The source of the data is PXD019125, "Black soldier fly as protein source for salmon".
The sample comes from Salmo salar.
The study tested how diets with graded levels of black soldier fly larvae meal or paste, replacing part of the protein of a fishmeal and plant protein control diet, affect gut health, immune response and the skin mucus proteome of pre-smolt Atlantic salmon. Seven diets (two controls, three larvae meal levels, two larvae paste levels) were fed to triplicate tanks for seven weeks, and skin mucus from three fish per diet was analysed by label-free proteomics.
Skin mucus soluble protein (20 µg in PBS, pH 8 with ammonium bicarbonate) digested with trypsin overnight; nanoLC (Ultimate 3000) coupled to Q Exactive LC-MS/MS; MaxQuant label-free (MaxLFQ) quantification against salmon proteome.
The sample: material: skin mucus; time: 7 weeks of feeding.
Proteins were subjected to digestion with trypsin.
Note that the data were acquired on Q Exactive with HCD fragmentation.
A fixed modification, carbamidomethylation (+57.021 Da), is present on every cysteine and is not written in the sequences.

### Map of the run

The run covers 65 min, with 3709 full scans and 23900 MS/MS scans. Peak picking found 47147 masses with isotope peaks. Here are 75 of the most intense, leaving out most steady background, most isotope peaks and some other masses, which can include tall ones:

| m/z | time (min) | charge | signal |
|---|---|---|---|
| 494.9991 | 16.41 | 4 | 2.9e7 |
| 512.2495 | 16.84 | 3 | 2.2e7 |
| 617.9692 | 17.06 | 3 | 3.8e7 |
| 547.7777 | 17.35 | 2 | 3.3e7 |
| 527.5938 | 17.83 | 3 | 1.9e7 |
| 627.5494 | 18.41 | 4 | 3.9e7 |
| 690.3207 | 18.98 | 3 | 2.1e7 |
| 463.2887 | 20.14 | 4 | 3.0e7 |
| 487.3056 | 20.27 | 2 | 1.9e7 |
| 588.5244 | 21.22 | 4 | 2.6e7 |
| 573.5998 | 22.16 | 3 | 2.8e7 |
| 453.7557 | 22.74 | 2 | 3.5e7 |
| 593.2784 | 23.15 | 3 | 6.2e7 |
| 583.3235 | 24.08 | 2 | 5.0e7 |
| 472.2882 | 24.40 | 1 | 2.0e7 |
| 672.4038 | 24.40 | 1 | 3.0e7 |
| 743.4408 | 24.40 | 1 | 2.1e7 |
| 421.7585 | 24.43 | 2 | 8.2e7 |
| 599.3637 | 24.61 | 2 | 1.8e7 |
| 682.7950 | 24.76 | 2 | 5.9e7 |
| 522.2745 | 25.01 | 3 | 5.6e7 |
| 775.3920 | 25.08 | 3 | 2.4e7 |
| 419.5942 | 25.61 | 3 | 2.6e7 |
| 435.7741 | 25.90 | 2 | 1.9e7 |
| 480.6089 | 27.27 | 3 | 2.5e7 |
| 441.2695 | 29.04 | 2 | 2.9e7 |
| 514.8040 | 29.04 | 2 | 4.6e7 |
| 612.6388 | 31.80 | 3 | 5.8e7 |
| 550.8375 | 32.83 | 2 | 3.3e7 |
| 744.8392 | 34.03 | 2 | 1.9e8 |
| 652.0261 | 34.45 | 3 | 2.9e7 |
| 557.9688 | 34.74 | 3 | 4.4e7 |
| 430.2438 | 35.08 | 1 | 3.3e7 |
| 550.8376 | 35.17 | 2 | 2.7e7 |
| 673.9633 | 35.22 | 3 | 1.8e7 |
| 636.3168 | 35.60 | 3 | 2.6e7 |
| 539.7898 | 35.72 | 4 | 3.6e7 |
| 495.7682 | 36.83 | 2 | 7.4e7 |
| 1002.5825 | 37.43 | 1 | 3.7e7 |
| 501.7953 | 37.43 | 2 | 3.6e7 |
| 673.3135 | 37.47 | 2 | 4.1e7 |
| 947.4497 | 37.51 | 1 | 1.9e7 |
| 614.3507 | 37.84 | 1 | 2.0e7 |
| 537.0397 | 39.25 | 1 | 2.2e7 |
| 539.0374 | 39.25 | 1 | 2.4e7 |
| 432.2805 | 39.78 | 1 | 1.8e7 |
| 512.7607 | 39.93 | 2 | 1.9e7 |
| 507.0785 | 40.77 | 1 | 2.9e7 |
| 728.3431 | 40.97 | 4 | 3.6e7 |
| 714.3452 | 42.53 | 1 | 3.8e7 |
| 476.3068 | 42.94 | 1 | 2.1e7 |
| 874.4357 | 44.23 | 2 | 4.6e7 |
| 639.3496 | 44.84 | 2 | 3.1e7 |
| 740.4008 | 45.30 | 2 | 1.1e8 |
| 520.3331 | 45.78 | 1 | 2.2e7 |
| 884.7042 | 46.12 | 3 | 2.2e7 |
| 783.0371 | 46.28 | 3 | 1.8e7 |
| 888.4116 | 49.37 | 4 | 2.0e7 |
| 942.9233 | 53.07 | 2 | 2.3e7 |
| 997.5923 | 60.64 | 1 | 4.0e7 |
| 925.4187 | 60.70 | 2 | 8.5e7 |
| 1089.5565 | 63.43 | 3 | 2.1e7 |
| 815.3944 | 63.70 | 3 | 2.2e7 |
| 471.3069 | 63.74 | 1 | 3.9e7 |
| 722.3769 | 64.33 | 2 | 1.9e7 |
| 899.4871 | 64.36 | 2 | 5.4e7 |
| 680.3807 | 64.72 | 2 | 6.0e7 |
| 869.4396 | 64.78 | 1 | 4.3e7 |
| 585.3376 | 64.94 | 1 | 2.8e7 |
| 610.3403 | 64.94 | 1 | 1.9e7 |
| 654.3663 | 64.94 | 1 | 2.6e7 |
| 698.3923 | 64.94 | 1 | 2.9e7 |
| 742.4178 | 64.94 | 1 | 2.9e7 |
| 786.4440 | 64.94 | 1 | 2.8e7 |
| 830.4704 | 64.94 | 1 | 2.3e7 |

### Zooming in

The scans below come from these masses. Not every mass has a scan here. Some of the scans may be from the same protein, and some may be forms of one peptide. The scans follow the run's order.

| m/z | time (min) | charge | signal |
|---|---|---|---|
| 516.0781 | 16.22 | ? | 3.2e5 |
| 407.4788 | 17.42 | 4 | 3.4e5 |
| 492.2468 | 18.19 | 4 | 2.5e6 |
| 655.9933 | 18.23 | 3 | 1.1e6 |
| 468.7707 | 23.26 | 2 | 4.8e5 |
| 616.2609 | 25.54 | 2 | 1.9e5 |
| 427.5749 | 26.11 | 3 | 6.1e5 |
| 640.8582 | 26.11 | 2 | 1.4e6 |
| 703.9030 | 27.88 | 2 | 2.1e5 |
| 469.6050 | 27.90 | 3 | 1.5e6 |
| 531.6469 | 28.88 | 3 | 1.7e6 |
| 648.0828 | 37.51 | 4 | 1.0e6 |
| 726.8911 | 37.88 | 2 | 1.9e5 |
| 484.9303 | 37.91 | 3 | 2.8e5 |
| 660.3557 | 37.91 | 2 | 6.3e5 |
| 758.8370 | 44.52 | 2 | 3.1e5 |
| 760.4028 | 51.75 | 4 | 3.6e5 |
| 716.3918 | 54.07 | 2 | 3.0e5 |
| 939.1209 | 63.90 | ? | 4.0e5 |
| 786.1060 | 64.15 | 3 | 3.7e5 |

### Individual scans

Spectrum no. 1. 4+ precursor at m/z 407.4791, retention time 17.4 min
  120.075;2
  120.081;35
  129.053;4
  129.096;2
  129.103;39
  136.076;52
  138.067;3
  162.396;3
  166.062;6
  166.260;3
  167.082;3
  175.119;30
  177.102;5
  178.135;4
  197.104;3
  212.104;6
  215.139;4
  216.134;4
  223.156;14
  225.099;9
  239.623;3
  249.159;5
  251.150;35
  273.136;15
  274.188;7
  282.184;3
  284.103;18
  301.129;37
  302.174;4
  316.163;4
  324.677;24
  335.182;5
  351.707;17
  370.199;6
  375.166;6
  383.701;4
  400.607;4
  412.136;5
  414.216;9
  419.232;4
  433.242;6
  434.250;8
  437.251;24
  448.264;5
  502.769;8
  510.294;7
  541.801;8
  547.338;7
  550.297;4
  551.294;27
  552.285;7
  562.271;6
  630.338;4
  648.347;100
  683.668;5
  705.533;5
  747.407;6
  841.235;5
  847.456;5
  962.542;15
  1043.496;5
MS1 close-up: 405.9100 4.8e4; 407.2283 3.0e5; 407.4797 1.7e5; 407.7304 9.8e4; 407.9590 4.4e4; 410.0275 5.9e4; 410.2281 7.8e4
Top candidate: IYHLHSKVPNYVR with an M+1 precursor, confident, 99%
Protein: Phosphatidylinositol transfer protein alpha isoform (LOC106580789, A0A1S3NQK0)
Matched peaks: 175.12 is y1 +R | 274.19 is y2 +V | 437.25 is y3 +Y | 551.29 is y4 +N | 648.35 is y5 +P | 324.68 is y5^2 | 962.54 is y8 +SKV | 414.22 is b3 +IYH | 316.16 is y5-NH3^2 | 249.16 is a2 | 197.10 is internal HS-CO | 212.10 is internal PN | 216.13 is internal SK | 223.16 is internal HL-CO | 225.10 is internal HS | 251.15 is internal HL | 273.14 is internal YH-CO | 301.13 is internal YH | 375.17 is internal PNY | 136.08 is Y immonium

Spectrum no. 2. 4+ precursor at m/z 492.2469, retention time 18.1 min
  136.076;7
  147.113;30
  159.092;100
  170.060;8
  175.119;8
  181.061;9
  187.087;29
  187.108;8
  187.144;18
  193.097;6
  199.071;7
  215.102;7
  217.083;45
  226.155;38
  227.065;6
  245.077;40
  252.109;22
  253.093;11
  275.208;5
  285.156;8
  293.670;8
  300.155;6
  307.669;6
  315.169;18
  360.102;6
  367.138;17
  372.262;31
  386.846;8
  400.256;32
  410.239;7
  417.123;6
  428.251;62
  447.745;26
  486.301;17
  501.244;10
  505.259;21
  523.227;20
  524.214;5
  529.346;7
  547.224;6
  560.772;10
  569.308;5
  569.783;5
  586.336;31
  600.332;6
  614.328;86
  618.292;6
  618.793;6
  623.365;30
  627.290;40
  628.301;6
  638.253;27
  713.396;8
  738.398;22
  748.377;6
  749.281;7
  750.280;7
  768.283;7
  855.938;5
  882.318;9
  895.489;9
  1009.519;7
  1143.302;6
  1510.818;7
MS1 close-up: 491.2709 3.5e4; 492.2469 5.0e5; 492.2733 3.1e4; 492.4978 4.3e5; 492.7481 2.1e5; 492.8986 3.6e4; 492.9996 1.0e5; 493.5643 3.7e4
Top candidate: KGEIWVDEDGVDHNPKK, confident, 99%
Protein: Uncharacterized protein (LOC106564722, A0A1S3L6B1)
Matched peaks: 147.11 is y1 +K | 275.21 is y2 +K | 372.26 is y3 +P | 486.30 is y4 +N | 623.37 is y5 +H | 738.40 is y6 +D | 447.75 is y8^2 +GV | 1009.52 is y9 +D | 505.26 is y9^2 | 569.78 is y10^2 +E | 627.29 is y11^2 +D | 315.17 is b3 +KGE | 428.25 is b4 +I | 614.33 is b5 +W | 307.67 is b5^2 | 713.40 is b6 +V | 560.77 is y10-H2O^2 | 618.29 is y11-H2O^2 | 410.24 is b4-H2O | 400.26 is a4 | 586.34 is a5 | 187.11 is internal VD-CO | 215.10 is internal VD | 217.08 is internal DE-CO | 226.16 is internal PK | 227.07 is internal DE-H2O | 245.08 is internal DE | 252.11 is internal HN | 253.09 is internal DH | 300.16 is internal GEI | 360.10 is internal DED | 367.14 is internal DHN | 417.12 is internal DEDG | 159.09 is W immonium | 618.79 is y11-H2O^2 isotope

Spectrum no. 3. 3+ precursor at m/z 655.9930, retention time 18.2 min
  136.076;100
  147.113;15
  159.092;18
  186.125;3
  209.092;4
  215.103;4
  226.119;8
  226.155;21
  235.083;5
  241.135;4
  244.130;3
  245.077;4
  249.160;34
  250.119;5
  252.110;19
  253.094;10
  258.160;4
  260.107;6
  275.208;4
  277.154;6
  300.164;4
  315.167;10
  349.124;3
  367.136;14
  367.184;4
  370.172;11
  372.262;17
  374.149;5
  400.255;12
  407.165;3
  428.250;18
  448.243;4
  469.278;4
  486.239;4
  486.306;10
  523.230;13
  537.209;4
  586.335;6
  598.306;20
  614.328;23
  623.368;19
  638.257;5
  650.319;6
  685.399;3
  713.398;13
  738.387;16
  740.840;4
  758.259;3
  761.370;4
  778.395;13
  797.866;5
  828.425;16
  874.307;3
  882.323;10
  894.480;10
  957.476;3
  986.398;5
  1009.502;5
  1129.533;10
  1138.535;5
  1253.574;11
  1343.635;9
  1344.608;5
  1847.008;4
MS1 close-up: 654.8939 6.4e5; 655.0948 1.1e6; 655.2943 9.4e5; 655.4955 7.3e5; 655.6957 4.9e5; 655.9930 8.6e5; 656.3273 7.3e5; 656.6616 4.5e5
The same neutral mass as scan 2, at another charge and at about the same time. Shared peaks include scan 2's b6, y1, y2, y3, y4, y5, y6 and y9.
Top candidate: KGEIWVDEDGVDHNPKK, confident, 99%
Protein: Uncharacterized protein (LOC106564722, A0A1S3L6B1)
Matched peaks: 147.11 is y1 +K | 275.21 is y2 +K | 372.26 is y3 +P | 486.31 is y4 +N | 623.37 is y5 +H | 738.39 is y6 +D | 894.48 is y8 +GV | 1009.50 is y9 +D | 1138.54 is y10 +E | 1253.57 is y11 +D | 186.13 is b2 +KG | 315.17 is b3 +E | 428.25 is b4 +I | 614.33 is b5 +W | 713.40 is b6 +V | 828.43 is b7 +D | 957.48 is b8 +E | 1129.53 is b10 +DG | 1343.64 is b12 +VD | 740.84 is b13^2 +H | 797.87 is b14^2 +N | 469.28 is y4-NH3 | 400.26 is a4 | 586.34 is a5 | 685.40 is a6 | 650.32 is precursor-NH3^3 | 367.14 is internal DHN | 486.24 is internal GEIW | 159.09 is W immonium

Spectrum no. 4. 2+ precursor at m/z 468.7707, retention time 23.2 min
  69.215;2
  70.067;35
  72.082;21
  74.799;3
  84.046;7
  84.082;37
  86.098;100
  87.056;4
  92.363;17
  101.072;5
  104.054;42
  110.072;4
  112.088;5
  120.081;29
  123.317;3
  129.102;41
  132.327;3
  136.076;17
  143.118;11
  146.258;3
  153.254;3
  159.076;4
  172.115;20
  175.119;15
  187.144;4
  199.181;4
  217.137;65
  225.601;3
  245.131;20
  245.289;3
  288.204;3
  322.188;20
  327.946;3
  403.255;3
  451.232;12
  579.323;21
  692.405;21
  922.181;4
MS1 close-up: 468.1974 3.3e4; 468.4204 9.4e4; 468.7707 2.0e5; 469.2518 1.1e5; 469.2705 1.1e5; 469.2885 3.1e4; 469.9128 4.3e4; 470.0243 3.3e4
Top candidate: MLIKEFR, likely, 75%; or MIIKEFR, unlikely, 25%
Protein: Phosphatidylinositol transfer protein alpha isoform (LOC106580789, A0A1S3NQK0)
Matched peaks (best match): 175.12 is y1 +R | 322.19 is y2 +F | 451.23 is y3 +E | 579.32 is y4 +K | 692.41 is y5 +I | 403.26 is y6^2 +L | 245.13 is b2 +ML | 217.14 is a2 | 84.05 is E-H2O immonium | 84.08 is K-NH3 immonium | 86.10 is L/I immonium | 104.05 is M immonium | 112.09 is R-NH3 immonium | 120.08 is F immonium

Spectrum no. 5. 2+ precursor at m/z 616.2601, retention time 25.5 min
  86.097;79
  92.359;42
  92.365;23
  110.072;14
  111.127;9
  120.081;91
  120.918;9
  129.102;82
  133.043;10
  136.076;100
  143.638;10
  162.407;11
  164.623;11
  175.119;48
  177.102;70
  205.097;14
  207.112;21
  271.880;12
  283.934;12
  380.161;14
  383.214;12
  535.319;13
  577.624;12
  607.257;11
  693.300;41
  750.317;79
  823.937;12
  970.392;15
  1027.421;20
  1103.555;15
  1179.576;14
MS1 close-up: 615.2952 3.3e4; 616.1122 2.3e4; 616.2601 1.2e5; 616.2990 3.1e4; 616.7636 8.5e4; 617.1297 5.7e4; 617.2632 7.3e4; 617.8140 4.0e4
Top candidate: GFGGYGGGAMSDR, probable, 85%; or something unlisted, unlikely, 15%
Protein: Myelin expression factor 2 isoform X1 (LOC106562540, A0A1S3KWH0)
Matched peaks: 175.12 is y1 +R | 693.30 is y7 | 750.32 is y8 +G | 970.39 is y10 +GY | 1027.42 is y11 +G | 205.10 is b2 +GF | 177.10 is a2 | 607.26 is precursor-H2O^2 | 120.08 is F immonium | 136.08 is Y immonium

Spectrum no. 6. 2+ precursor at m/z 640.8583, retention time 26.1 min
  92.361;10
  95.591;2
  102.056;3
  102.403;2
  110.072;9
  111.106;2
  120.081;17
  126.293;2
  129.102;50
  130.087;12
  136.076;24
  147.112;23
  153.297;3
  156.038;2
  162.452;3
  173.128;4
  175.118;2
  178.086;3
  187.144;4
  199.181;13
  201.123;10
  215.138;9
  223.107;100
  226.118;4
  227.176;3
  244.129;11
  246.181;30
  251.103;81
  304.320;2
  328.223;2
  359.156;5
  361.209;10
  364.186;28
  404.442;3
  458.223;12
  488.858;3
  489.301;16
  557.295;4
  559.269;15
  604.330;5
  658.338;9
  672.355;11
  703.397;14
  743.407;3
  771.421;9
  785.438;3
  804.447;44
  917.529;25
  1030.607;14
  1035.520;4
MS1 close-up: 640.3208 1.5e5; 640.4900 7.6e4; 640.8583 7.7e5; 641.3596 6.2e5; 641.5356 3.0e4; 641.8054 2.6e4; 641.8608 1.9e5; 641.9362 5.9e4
Top candidate: SYILTVDKDVK, confident, 99%
Protein: Uncharacterized protein (LOC106564722, A0A1S3L6B1)
Matched peaks: 147.11 is y1 +K | 246.18 is y2 +V | 361.21 is y3 +D | 489.30 is y4 +K | 604.33 is y5 +D | 703.40 is y6 +V | 804.45 is y7 +T | 917.53 is y8 +L | 1030.61 is y9 +I | 251.10 is b2 +SY | 364.19 is b3 +I | 129.10 is y1-H2O | 130.09 is y1-NH3 | 223.11 is a2 | 173.13 is internal TV-CO | 187.14 is internal LT-CO | 199.18 is internal IL-CO | 201.12 is internal TV | 215.14 is internal LT | 227.18 is internal IL | 244.13 is internal DK | 328.22 is internal ILT | 359.16 is internal DKD | 458.22 is internal VDKD | 136.08 is Y immonium

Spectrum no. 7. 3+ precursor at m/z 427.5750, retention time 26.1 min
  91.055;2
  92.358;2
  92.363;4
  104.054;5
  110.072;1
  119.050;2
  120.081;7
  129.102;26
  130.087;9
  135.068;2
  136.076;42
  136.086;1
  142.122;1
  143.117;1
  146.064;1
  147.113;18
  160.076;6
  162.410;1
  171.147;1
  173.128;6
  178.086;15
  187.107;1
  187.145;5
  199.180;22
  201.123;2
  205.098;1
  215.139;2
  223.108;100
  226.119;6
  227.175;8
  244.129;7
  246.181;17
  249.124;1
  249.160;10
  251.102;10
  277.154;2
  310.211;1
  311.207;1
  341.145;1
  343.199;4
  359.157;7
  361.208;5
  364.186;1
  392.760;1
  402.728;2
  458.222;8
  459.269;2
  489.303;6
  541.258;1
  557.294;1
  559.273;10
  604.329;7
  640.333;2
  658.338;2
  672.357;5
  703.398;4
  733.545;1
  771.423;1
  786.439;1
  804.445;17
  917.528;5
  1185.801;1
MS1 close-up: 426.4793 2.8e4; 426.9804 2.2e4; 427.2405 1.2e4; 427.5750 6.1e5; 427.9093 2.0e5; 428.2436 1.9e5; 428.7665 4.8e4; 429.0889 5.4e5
Same neutral mass as scan 6, at another charge and at about the same time. The peaks in common include scan 6's y1, y2, y3, y4, y5, y6, y7 and y8.
Top candidate: SYILTVDKDVK, confident, 99%
Protein: Uncharacterized protein (LOC106564722, A0A1S3L6B1)
Matched peaks: 147.11 is y1 +K | 246.18 is y2 +V | 361.21 is y3 +D | 489.30 is y4 +K | 604.33 is y5 +D | 703.40 is y6 +V | 804.45 is y7 +T | 402.73 is y7^2 | 917.53 is y8 +L | 459.27 is y8^2 | 251.10 is b2 +SY | 364.19 is b3 +I | 129.10 is y1-H2O | 130.09 is y1-NH3 | 343.20 is y3-H2O | 786.44 is y7-H2O | 223.11 is a2 | 173.13 is internal TV-CO | 187.15 is internal LT-CO | 199.18 is internal IL-CO | 201.12 is internal TV | 215.14 is internal LT | 227.18 is internal IL | 244.13 is internal DK | 249.16 is internal YI-CO | 277.15 is internal YI | 359.16 is internal DKD | 458.22 is internal VDKD | 136.08 is Y immonium

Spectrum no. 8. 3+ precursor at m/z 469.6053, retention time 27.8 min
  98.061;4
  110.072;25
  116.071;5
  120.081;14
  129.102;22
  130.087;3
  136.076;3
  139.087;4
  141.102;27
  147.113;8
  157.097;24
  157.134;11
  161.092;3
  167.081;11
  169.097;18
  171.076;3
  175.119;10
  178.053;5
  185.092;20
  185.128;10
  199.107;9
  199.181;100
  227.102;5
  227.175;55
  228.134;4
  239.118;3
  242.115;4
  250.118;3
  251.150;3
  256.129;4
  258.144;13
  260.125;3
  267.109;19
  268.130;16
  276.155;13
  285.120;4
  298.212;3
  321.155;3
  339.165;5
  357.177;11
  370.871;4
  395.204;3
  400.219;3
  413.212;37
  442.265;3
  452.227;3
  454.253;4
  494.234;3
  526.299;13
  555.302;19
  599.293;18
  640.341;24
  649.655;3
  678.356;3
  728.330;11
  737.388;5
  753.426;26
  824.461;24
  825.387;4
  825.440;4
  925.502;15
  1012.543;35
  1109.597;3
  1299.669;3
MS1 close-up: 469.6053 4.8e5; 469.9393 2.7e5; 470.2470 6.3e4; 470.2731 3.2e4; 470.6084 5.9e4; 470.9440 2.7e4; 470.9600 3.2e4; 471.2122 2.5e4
Top candidate: ILAPSTALNIHEK, confident, 99%
Protein: Phosphatidylinositol transfer protein alpha isoform (LOC106580789, A0A1S3NQK0)
Matched peaks: 147.11 is y1 +K | 276.16 is y2 +E | 413.21 is y3 +H | 526.30 is y4 +I | 640.34 is y5 +N | 753.43 is y6 +L | 824.46 is y7 +A | 925.50 is y8 +T | 1012.54 is y9 +S | 1109.60 is y10 +P | 555.30 is y10^2 | 227.18 is b2 +IL | 298.21 is b3 +A | 129.10 is y1-H2O | 130.09 is y1-NH3 | 258.14 is y2-H2O | 395.20 is y3-H2O | 454.25 is y8-H2O^2 | 199.18 is a2 | 141.10 is internal AP-CO | 157.10 is internal PS-CO | 157.13 is internal LA-CO | 167.08 is internal PS-H2O | 169.10 is internal AP | 185.09 is internal PS | 185.13 is internal LA | 228.13 is internal LN | 242.12 is internal STA-H2O | 251.15 is internal IH | 256.13 is internal APS | 260.13 is internal STA | 267.11 is internal HE | 357.18 is internal APST | 400.22 is internal TALN | 494.23 is internal NIHE | 110.07 is H immonium

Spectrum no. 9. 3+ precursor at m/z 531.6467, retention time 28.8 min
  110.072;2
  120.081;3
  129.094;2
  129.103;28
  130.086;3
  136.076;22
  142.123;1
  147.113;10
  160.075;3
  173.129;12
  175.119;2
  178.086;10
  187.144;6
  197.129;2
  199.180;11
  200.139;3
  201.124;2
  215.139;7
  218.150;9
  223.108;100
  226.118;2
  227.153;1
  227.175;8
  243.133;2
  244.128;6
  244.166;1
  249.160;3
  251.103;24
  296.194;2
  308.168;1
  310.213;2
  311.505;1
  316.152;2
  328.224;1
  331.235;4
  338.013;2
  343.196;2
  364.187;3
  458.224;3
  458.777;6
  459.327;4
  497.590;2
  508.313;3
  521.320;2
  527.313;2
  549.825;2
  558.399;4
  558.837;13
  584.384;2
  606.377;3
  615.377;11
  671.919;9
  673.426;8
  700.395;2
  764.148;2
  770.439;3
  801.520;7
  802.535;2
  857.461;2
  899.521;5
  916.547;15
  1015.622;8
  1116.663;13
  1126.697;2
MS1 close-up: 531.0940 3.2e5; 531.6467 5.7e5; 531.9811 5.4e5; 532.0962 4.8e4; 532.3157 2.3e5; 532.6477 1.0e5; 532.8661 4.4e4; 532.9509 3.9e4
Compared with scan 7, this peptide measures about 312.22 Da heavier. Recurring here: that scan's b2, b3 and y1. Shifted by that mass: that scan's y2 to 558.40 (y5 here), y3 to 673.43 (y6 here), y4 to 801.52 (y7 here), y5 to 916.55 (y8 here), y6 to 1015.62 (y9 here).
Top candidate: SYILTVDKDVKLAK, confident, 99%
Protein: Uncharacterized protein (LOC106564722, A0A1S3L6B1)
Matched peaks: 147.11 is y1 +K | 218.15 is y2 +A | 331.24 is y3 +L | 459.33 is y4 +K | 558.40 is y5 +V | 673.43 is y6 +D | 801.52 is y7 +K | 916.55 is y8 +D | 458.78 is y8^2 | 1015.62 is y9 +V | 508.31 is y9^2 | 1116.66 is y10 +T | 558.84 is y10^2 | 615.38 is y11^2 +L | 671.92 is y12^2 +I | 251.10 is b2 +SY | 364.19 is b3 +I | 129.10 is y1-H2O | 130.09 is y1-NH3 | 200.14 is y2-H2O | 201.12 is y2-NH3 | 899.52 is y8-NH3 | 549.83 is y10-H2O^2 | 606.38 is y11-H2O^2 | 223.11 is a2 | 187.14 is internal LT-CO | 197.13 is internal LT-H2O | 199.18 is internal IL-CO | 215.14 is internal LT | 227.18 is internal IL | 244.13 is internal DK | 310.21 is internal ILT-H2O | 316.15 is internal TVD | 328.22 is internal ILT | 343.20 is internal VDK | 458.22 is internal VDKD | 136.08 is Y immonium

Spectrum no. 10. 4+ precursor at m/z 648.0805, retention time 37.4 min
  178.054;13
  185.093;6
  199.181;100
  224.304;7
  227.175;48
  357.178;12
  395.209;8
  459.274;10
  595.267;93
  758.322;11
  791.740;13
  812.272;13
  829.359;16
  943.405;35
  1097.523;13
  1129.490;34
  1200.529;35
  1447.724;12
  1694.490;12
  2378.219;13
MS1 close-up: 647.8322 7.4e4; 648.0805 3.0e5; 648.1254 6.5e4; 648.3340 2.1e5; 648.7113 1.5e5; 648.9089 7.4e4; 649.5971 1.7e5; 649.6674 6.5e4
Top candidate: ILAPSTALNIHEKAWNAYPYCR with an M+1 precursor, probable, 85%; or something unlisted, unlikely, 15%
Protein: Phosphatidylinositol transfer protein alpha isoform (LOC106580789, A0A1S3NQK0)
Matched peaks: 595.27 is y4 | 758.32 is y5 +Y | 829.36 is y6 +A | 943.41 is y7 +N | 1129.49 is y8 +W | 1200.53 is y9 +A | 1097.52 is y18^2 | 227.18 is b2 +IL | 199.18 is a2 | 185.09 is internal PS | 357.18 is internal APST

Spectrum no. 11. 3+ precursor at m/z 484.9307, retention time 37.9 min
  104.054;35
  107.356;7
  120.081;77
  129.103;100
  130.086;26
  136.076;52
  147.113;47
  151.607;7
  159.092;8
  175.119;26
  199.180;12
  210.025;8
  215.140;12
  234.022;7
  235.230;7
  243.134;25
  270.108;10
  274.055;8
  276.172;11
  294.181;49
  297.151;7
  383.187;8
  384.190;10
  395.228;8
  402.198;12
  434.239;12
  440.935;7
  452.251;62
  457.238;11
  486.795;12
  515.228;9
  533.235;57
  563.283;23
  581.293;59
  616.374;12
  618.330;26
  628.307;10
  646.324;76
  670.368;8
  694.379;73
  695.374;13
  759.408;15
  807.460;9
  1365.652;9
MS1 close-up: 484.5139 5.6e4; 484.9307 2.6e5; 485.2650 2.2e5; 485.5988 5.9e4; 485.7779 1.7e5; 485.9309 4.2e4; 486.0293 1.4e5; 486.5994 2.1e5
Top candidate: KGESMLILEGTFK, confident, 99%
Protein: Uncharacterized protein (LOC106564722, A0A1S3L6B1)
Matched peaks: 147.11 is y1 +K | 294.18 is y2 +F | 395.23 is y3 +T | 452.25 is y4 +G | 581.29 is y5 +E | 694.38 is y6 +L | 807.46 is y7 +I | 402.20 is b4 | 533.24 is b5 +M | 646.32 is b6 +L | 759.41 is b7 +I | 129.10 is y1-H2O | 130.09 is y1-NH3 | 276.17 is y2-H2O | 434.24 is y4-H2O | 563.28 is y5-H2O | 384.19 is b4-H2O | 515.23 is b5-H2O | 628.31 is b6-H2O | 618.33 is a6 | 215.14 is internal LE-CO | 243.13 is internal LE | 104.05 is M immonium | 120.08 is F immonium

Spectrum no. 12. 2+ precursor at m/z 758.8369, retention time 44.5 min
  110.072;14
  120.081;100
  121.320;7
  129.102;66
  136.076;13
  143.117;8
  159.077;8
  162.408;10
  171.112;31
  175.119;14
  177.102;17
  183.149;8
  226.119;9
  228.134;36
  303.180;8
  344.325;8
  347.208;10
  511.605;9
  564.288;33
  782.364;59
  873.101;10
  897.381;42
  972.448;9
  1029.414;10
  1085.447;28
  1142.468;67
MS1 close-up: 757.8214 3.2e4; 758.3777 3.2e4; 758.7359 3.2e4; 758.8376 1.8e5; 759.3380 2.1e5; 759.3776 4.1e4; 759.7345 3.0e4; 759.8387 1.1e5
Top candidate: LGGFGGMDSMGGFGAR, confident, 99%
Protein: Myelin expression factor 2 isoform X1 (LOC106562540, A0A1S3KWH0)
Matched peaks: 175.12 is y1 +R | 303.18 is y3 +GA | 564.29 is y6 +GGF | 782.36 is y8 +SM | 897.38 is y9 +D | 1085.45 is y11 +GM | 1142.47 is y12 +G | 171.11 is b2 +LG | 228.13 is b3 +G | 143.12 is a2 | 120.08 is F immonium

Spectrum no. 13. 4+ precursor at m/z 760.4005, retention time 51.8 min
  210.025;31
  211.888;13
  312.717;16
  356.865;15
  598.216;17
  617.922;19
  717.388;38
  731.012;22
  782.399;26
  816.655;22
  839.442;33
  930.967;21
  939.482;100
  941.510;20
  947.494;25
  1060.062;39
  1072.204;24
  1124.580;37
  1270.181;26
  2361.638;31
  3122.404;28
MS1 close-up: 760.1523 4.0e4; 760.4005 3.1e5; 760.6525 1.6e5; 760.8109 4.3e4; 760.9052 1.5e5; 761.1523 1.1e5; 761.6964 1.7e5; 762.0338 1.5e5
Top candidate: no confident match

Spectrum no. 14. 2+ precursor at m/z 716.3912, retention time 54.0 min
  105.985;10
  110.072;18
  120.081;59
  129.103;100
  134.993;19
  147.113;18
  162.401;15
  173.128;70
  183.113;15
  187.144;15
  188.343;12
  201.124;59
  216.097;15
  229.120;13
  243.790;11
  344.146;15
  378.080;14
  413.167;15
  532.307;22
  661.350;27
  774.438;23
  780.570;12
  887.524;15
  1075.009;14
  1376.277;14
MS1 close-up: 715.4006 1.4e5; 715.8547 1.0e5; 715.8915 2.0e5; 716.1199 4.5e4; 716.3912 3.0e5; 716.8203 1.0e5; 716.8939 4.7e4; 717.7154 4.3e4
Top candidate: ISLDDLIEGSQLK with an M+1 precursor, confident, 99%
Protein: Uncharacterized protein (LOC106564722, A0A1S3L6B1)
Matched peaks: 147.11 is y1 +K | 532.31 is y5 | 661.35 is y6 +E | 774.44 is y7 +I | 887.52 is y8 +L | 201.12 is b2 +IS | 129.10 is y1-H2O | 183.11 is b2-H2O | 173.13 is a2 | 216.10 is internal SQ | 229.12 is internal LD | 344.15 is internal LDD

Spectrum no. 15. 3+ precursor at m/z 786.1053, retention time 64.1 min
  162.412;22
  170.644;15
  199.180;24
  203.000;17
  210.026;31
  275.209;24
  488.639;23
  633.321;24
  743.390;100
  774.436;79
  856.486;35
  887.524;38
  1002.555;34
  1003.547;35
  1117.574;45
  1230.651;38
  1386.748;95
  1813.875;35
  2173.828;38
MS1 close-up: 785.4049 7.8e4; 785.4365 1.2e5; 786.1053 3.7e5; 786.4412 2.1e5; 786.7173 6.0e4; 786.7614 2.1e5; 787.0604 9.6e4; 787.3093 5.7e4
Top candidate: LYYKVEKISLDDLIEGSQLK with an M+2 precursor, probable, 90%
Protein: Uncharacterized protein (LOC106564722, A0A1S3L6B1)
Matched peaks: 774.44 is y7 | 887.52 is y8 +L | 1002.56 is y9 +D | 1117.57 is y10 +D | 1230.65 is y11 +L

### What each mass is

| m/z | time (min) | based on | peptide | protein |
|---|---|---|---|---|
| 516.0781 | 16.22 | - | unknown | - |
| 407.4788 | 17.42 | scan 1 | IYHLHSKVPNYVR with an M+1 precursor | Phosphatidylinositol transfer protein alpha isoform (A0A1S3NQK0) |
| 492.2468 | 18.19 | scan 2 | KGEIWVDEDGVDHNPKK | Uncharacterized protein (A0A1S3L6B1) |
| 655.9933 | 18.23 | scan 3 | KGEIWVDEDGVDHNPKK | Uncharacterized protein (A0A1S3L6B1) |
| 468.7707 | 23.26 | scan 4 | MLIKEFR (I or L uncertain) | Phosphatidylinositol transfer protein alpha isoform (A0A1S3NQK0) |
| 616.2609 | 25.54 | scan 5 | GFGGYGGGAMSDR | Myelin expression factor 2 isoform X1 (A0A1S3KWH0) |
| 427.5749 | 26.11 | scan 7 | SYILTVDKDVK | Uncharacterized protein (A0A1S3L6B1) |
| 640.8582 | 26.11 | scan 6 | SYILTVDKDVK | Uncharacterized protein (A0A1S3L6B1) |
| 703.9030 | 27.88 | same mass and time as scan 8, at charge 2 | ILAPSTALNIHEK | Phosphatidylinositol transfer protein alpha isoform (A0A1S3NQK0) |
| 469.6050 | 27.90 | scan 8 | ILAPSTALNIHEK | Phosphatidylinositol transfer protein alpha isoform (A0A1S3NQK0) |
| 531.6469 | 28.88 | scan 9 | SYILTVDKDVKLAK | Uncharacterized protein (A0A1S3L6B1) |
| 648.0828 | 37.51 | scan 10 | ILAPSTALNIHEKAWNAYPYCR with an M+1 precursor | Phosphatidylinositol transfer protein alpha isoform (A0A1S3NQK0) |
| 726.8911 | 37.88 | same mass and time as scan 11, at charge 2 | KGESMLILEGTFK | Uncharacterized protein (A0A1S3L6B1) |
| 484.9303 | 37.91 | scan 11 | KGESMLILEGTFK | Uncharacterized protein (A0A1S3L6B1) |
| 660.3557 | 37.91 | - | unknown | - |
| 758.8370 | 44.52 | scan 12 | LGGFGGMDSMGGFGAR | Myelin expression factor 2 isoform X1 (A0A1S3KWH0) |
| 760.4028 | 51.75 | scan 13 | unknown | - |
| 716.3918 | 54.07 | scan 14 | ISLDDLIEGSQLK with an M+1 precursor | Uncharacterized protein (A0A1S3L6B1) |
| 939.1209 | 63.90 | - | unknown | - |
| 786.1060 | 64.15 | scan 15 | LYYKVEKISLDDLIEGSQLK with an M+2 precursor | Uncharacterized protein (A0A1S3L6B1) |

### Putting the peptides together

- Scans 1, 4, 8 and 10: 4 peptides of Phosphatidylinositol transfer protein alpha isoform (LOC106580789, A0A1S3NQK0). These scans cover residues 1-7 and 60-94 of its 270 residues.
- Scans 2, 3, 6, 7, 9, 11, 14 and 15: 6 peptides of Uncharacterized protein (LOC106564722, A0A1S3L6B1). These scans cover residues 168-200 and 246-276 of its 276 residues.
- Scans 5 and 12: 2 peptides of Myelin expression factor 2 isoform X1 (LOC106562540, A0A1S3KWH0). These scans cover residues 414-429 and 517-529 of its 611 residues.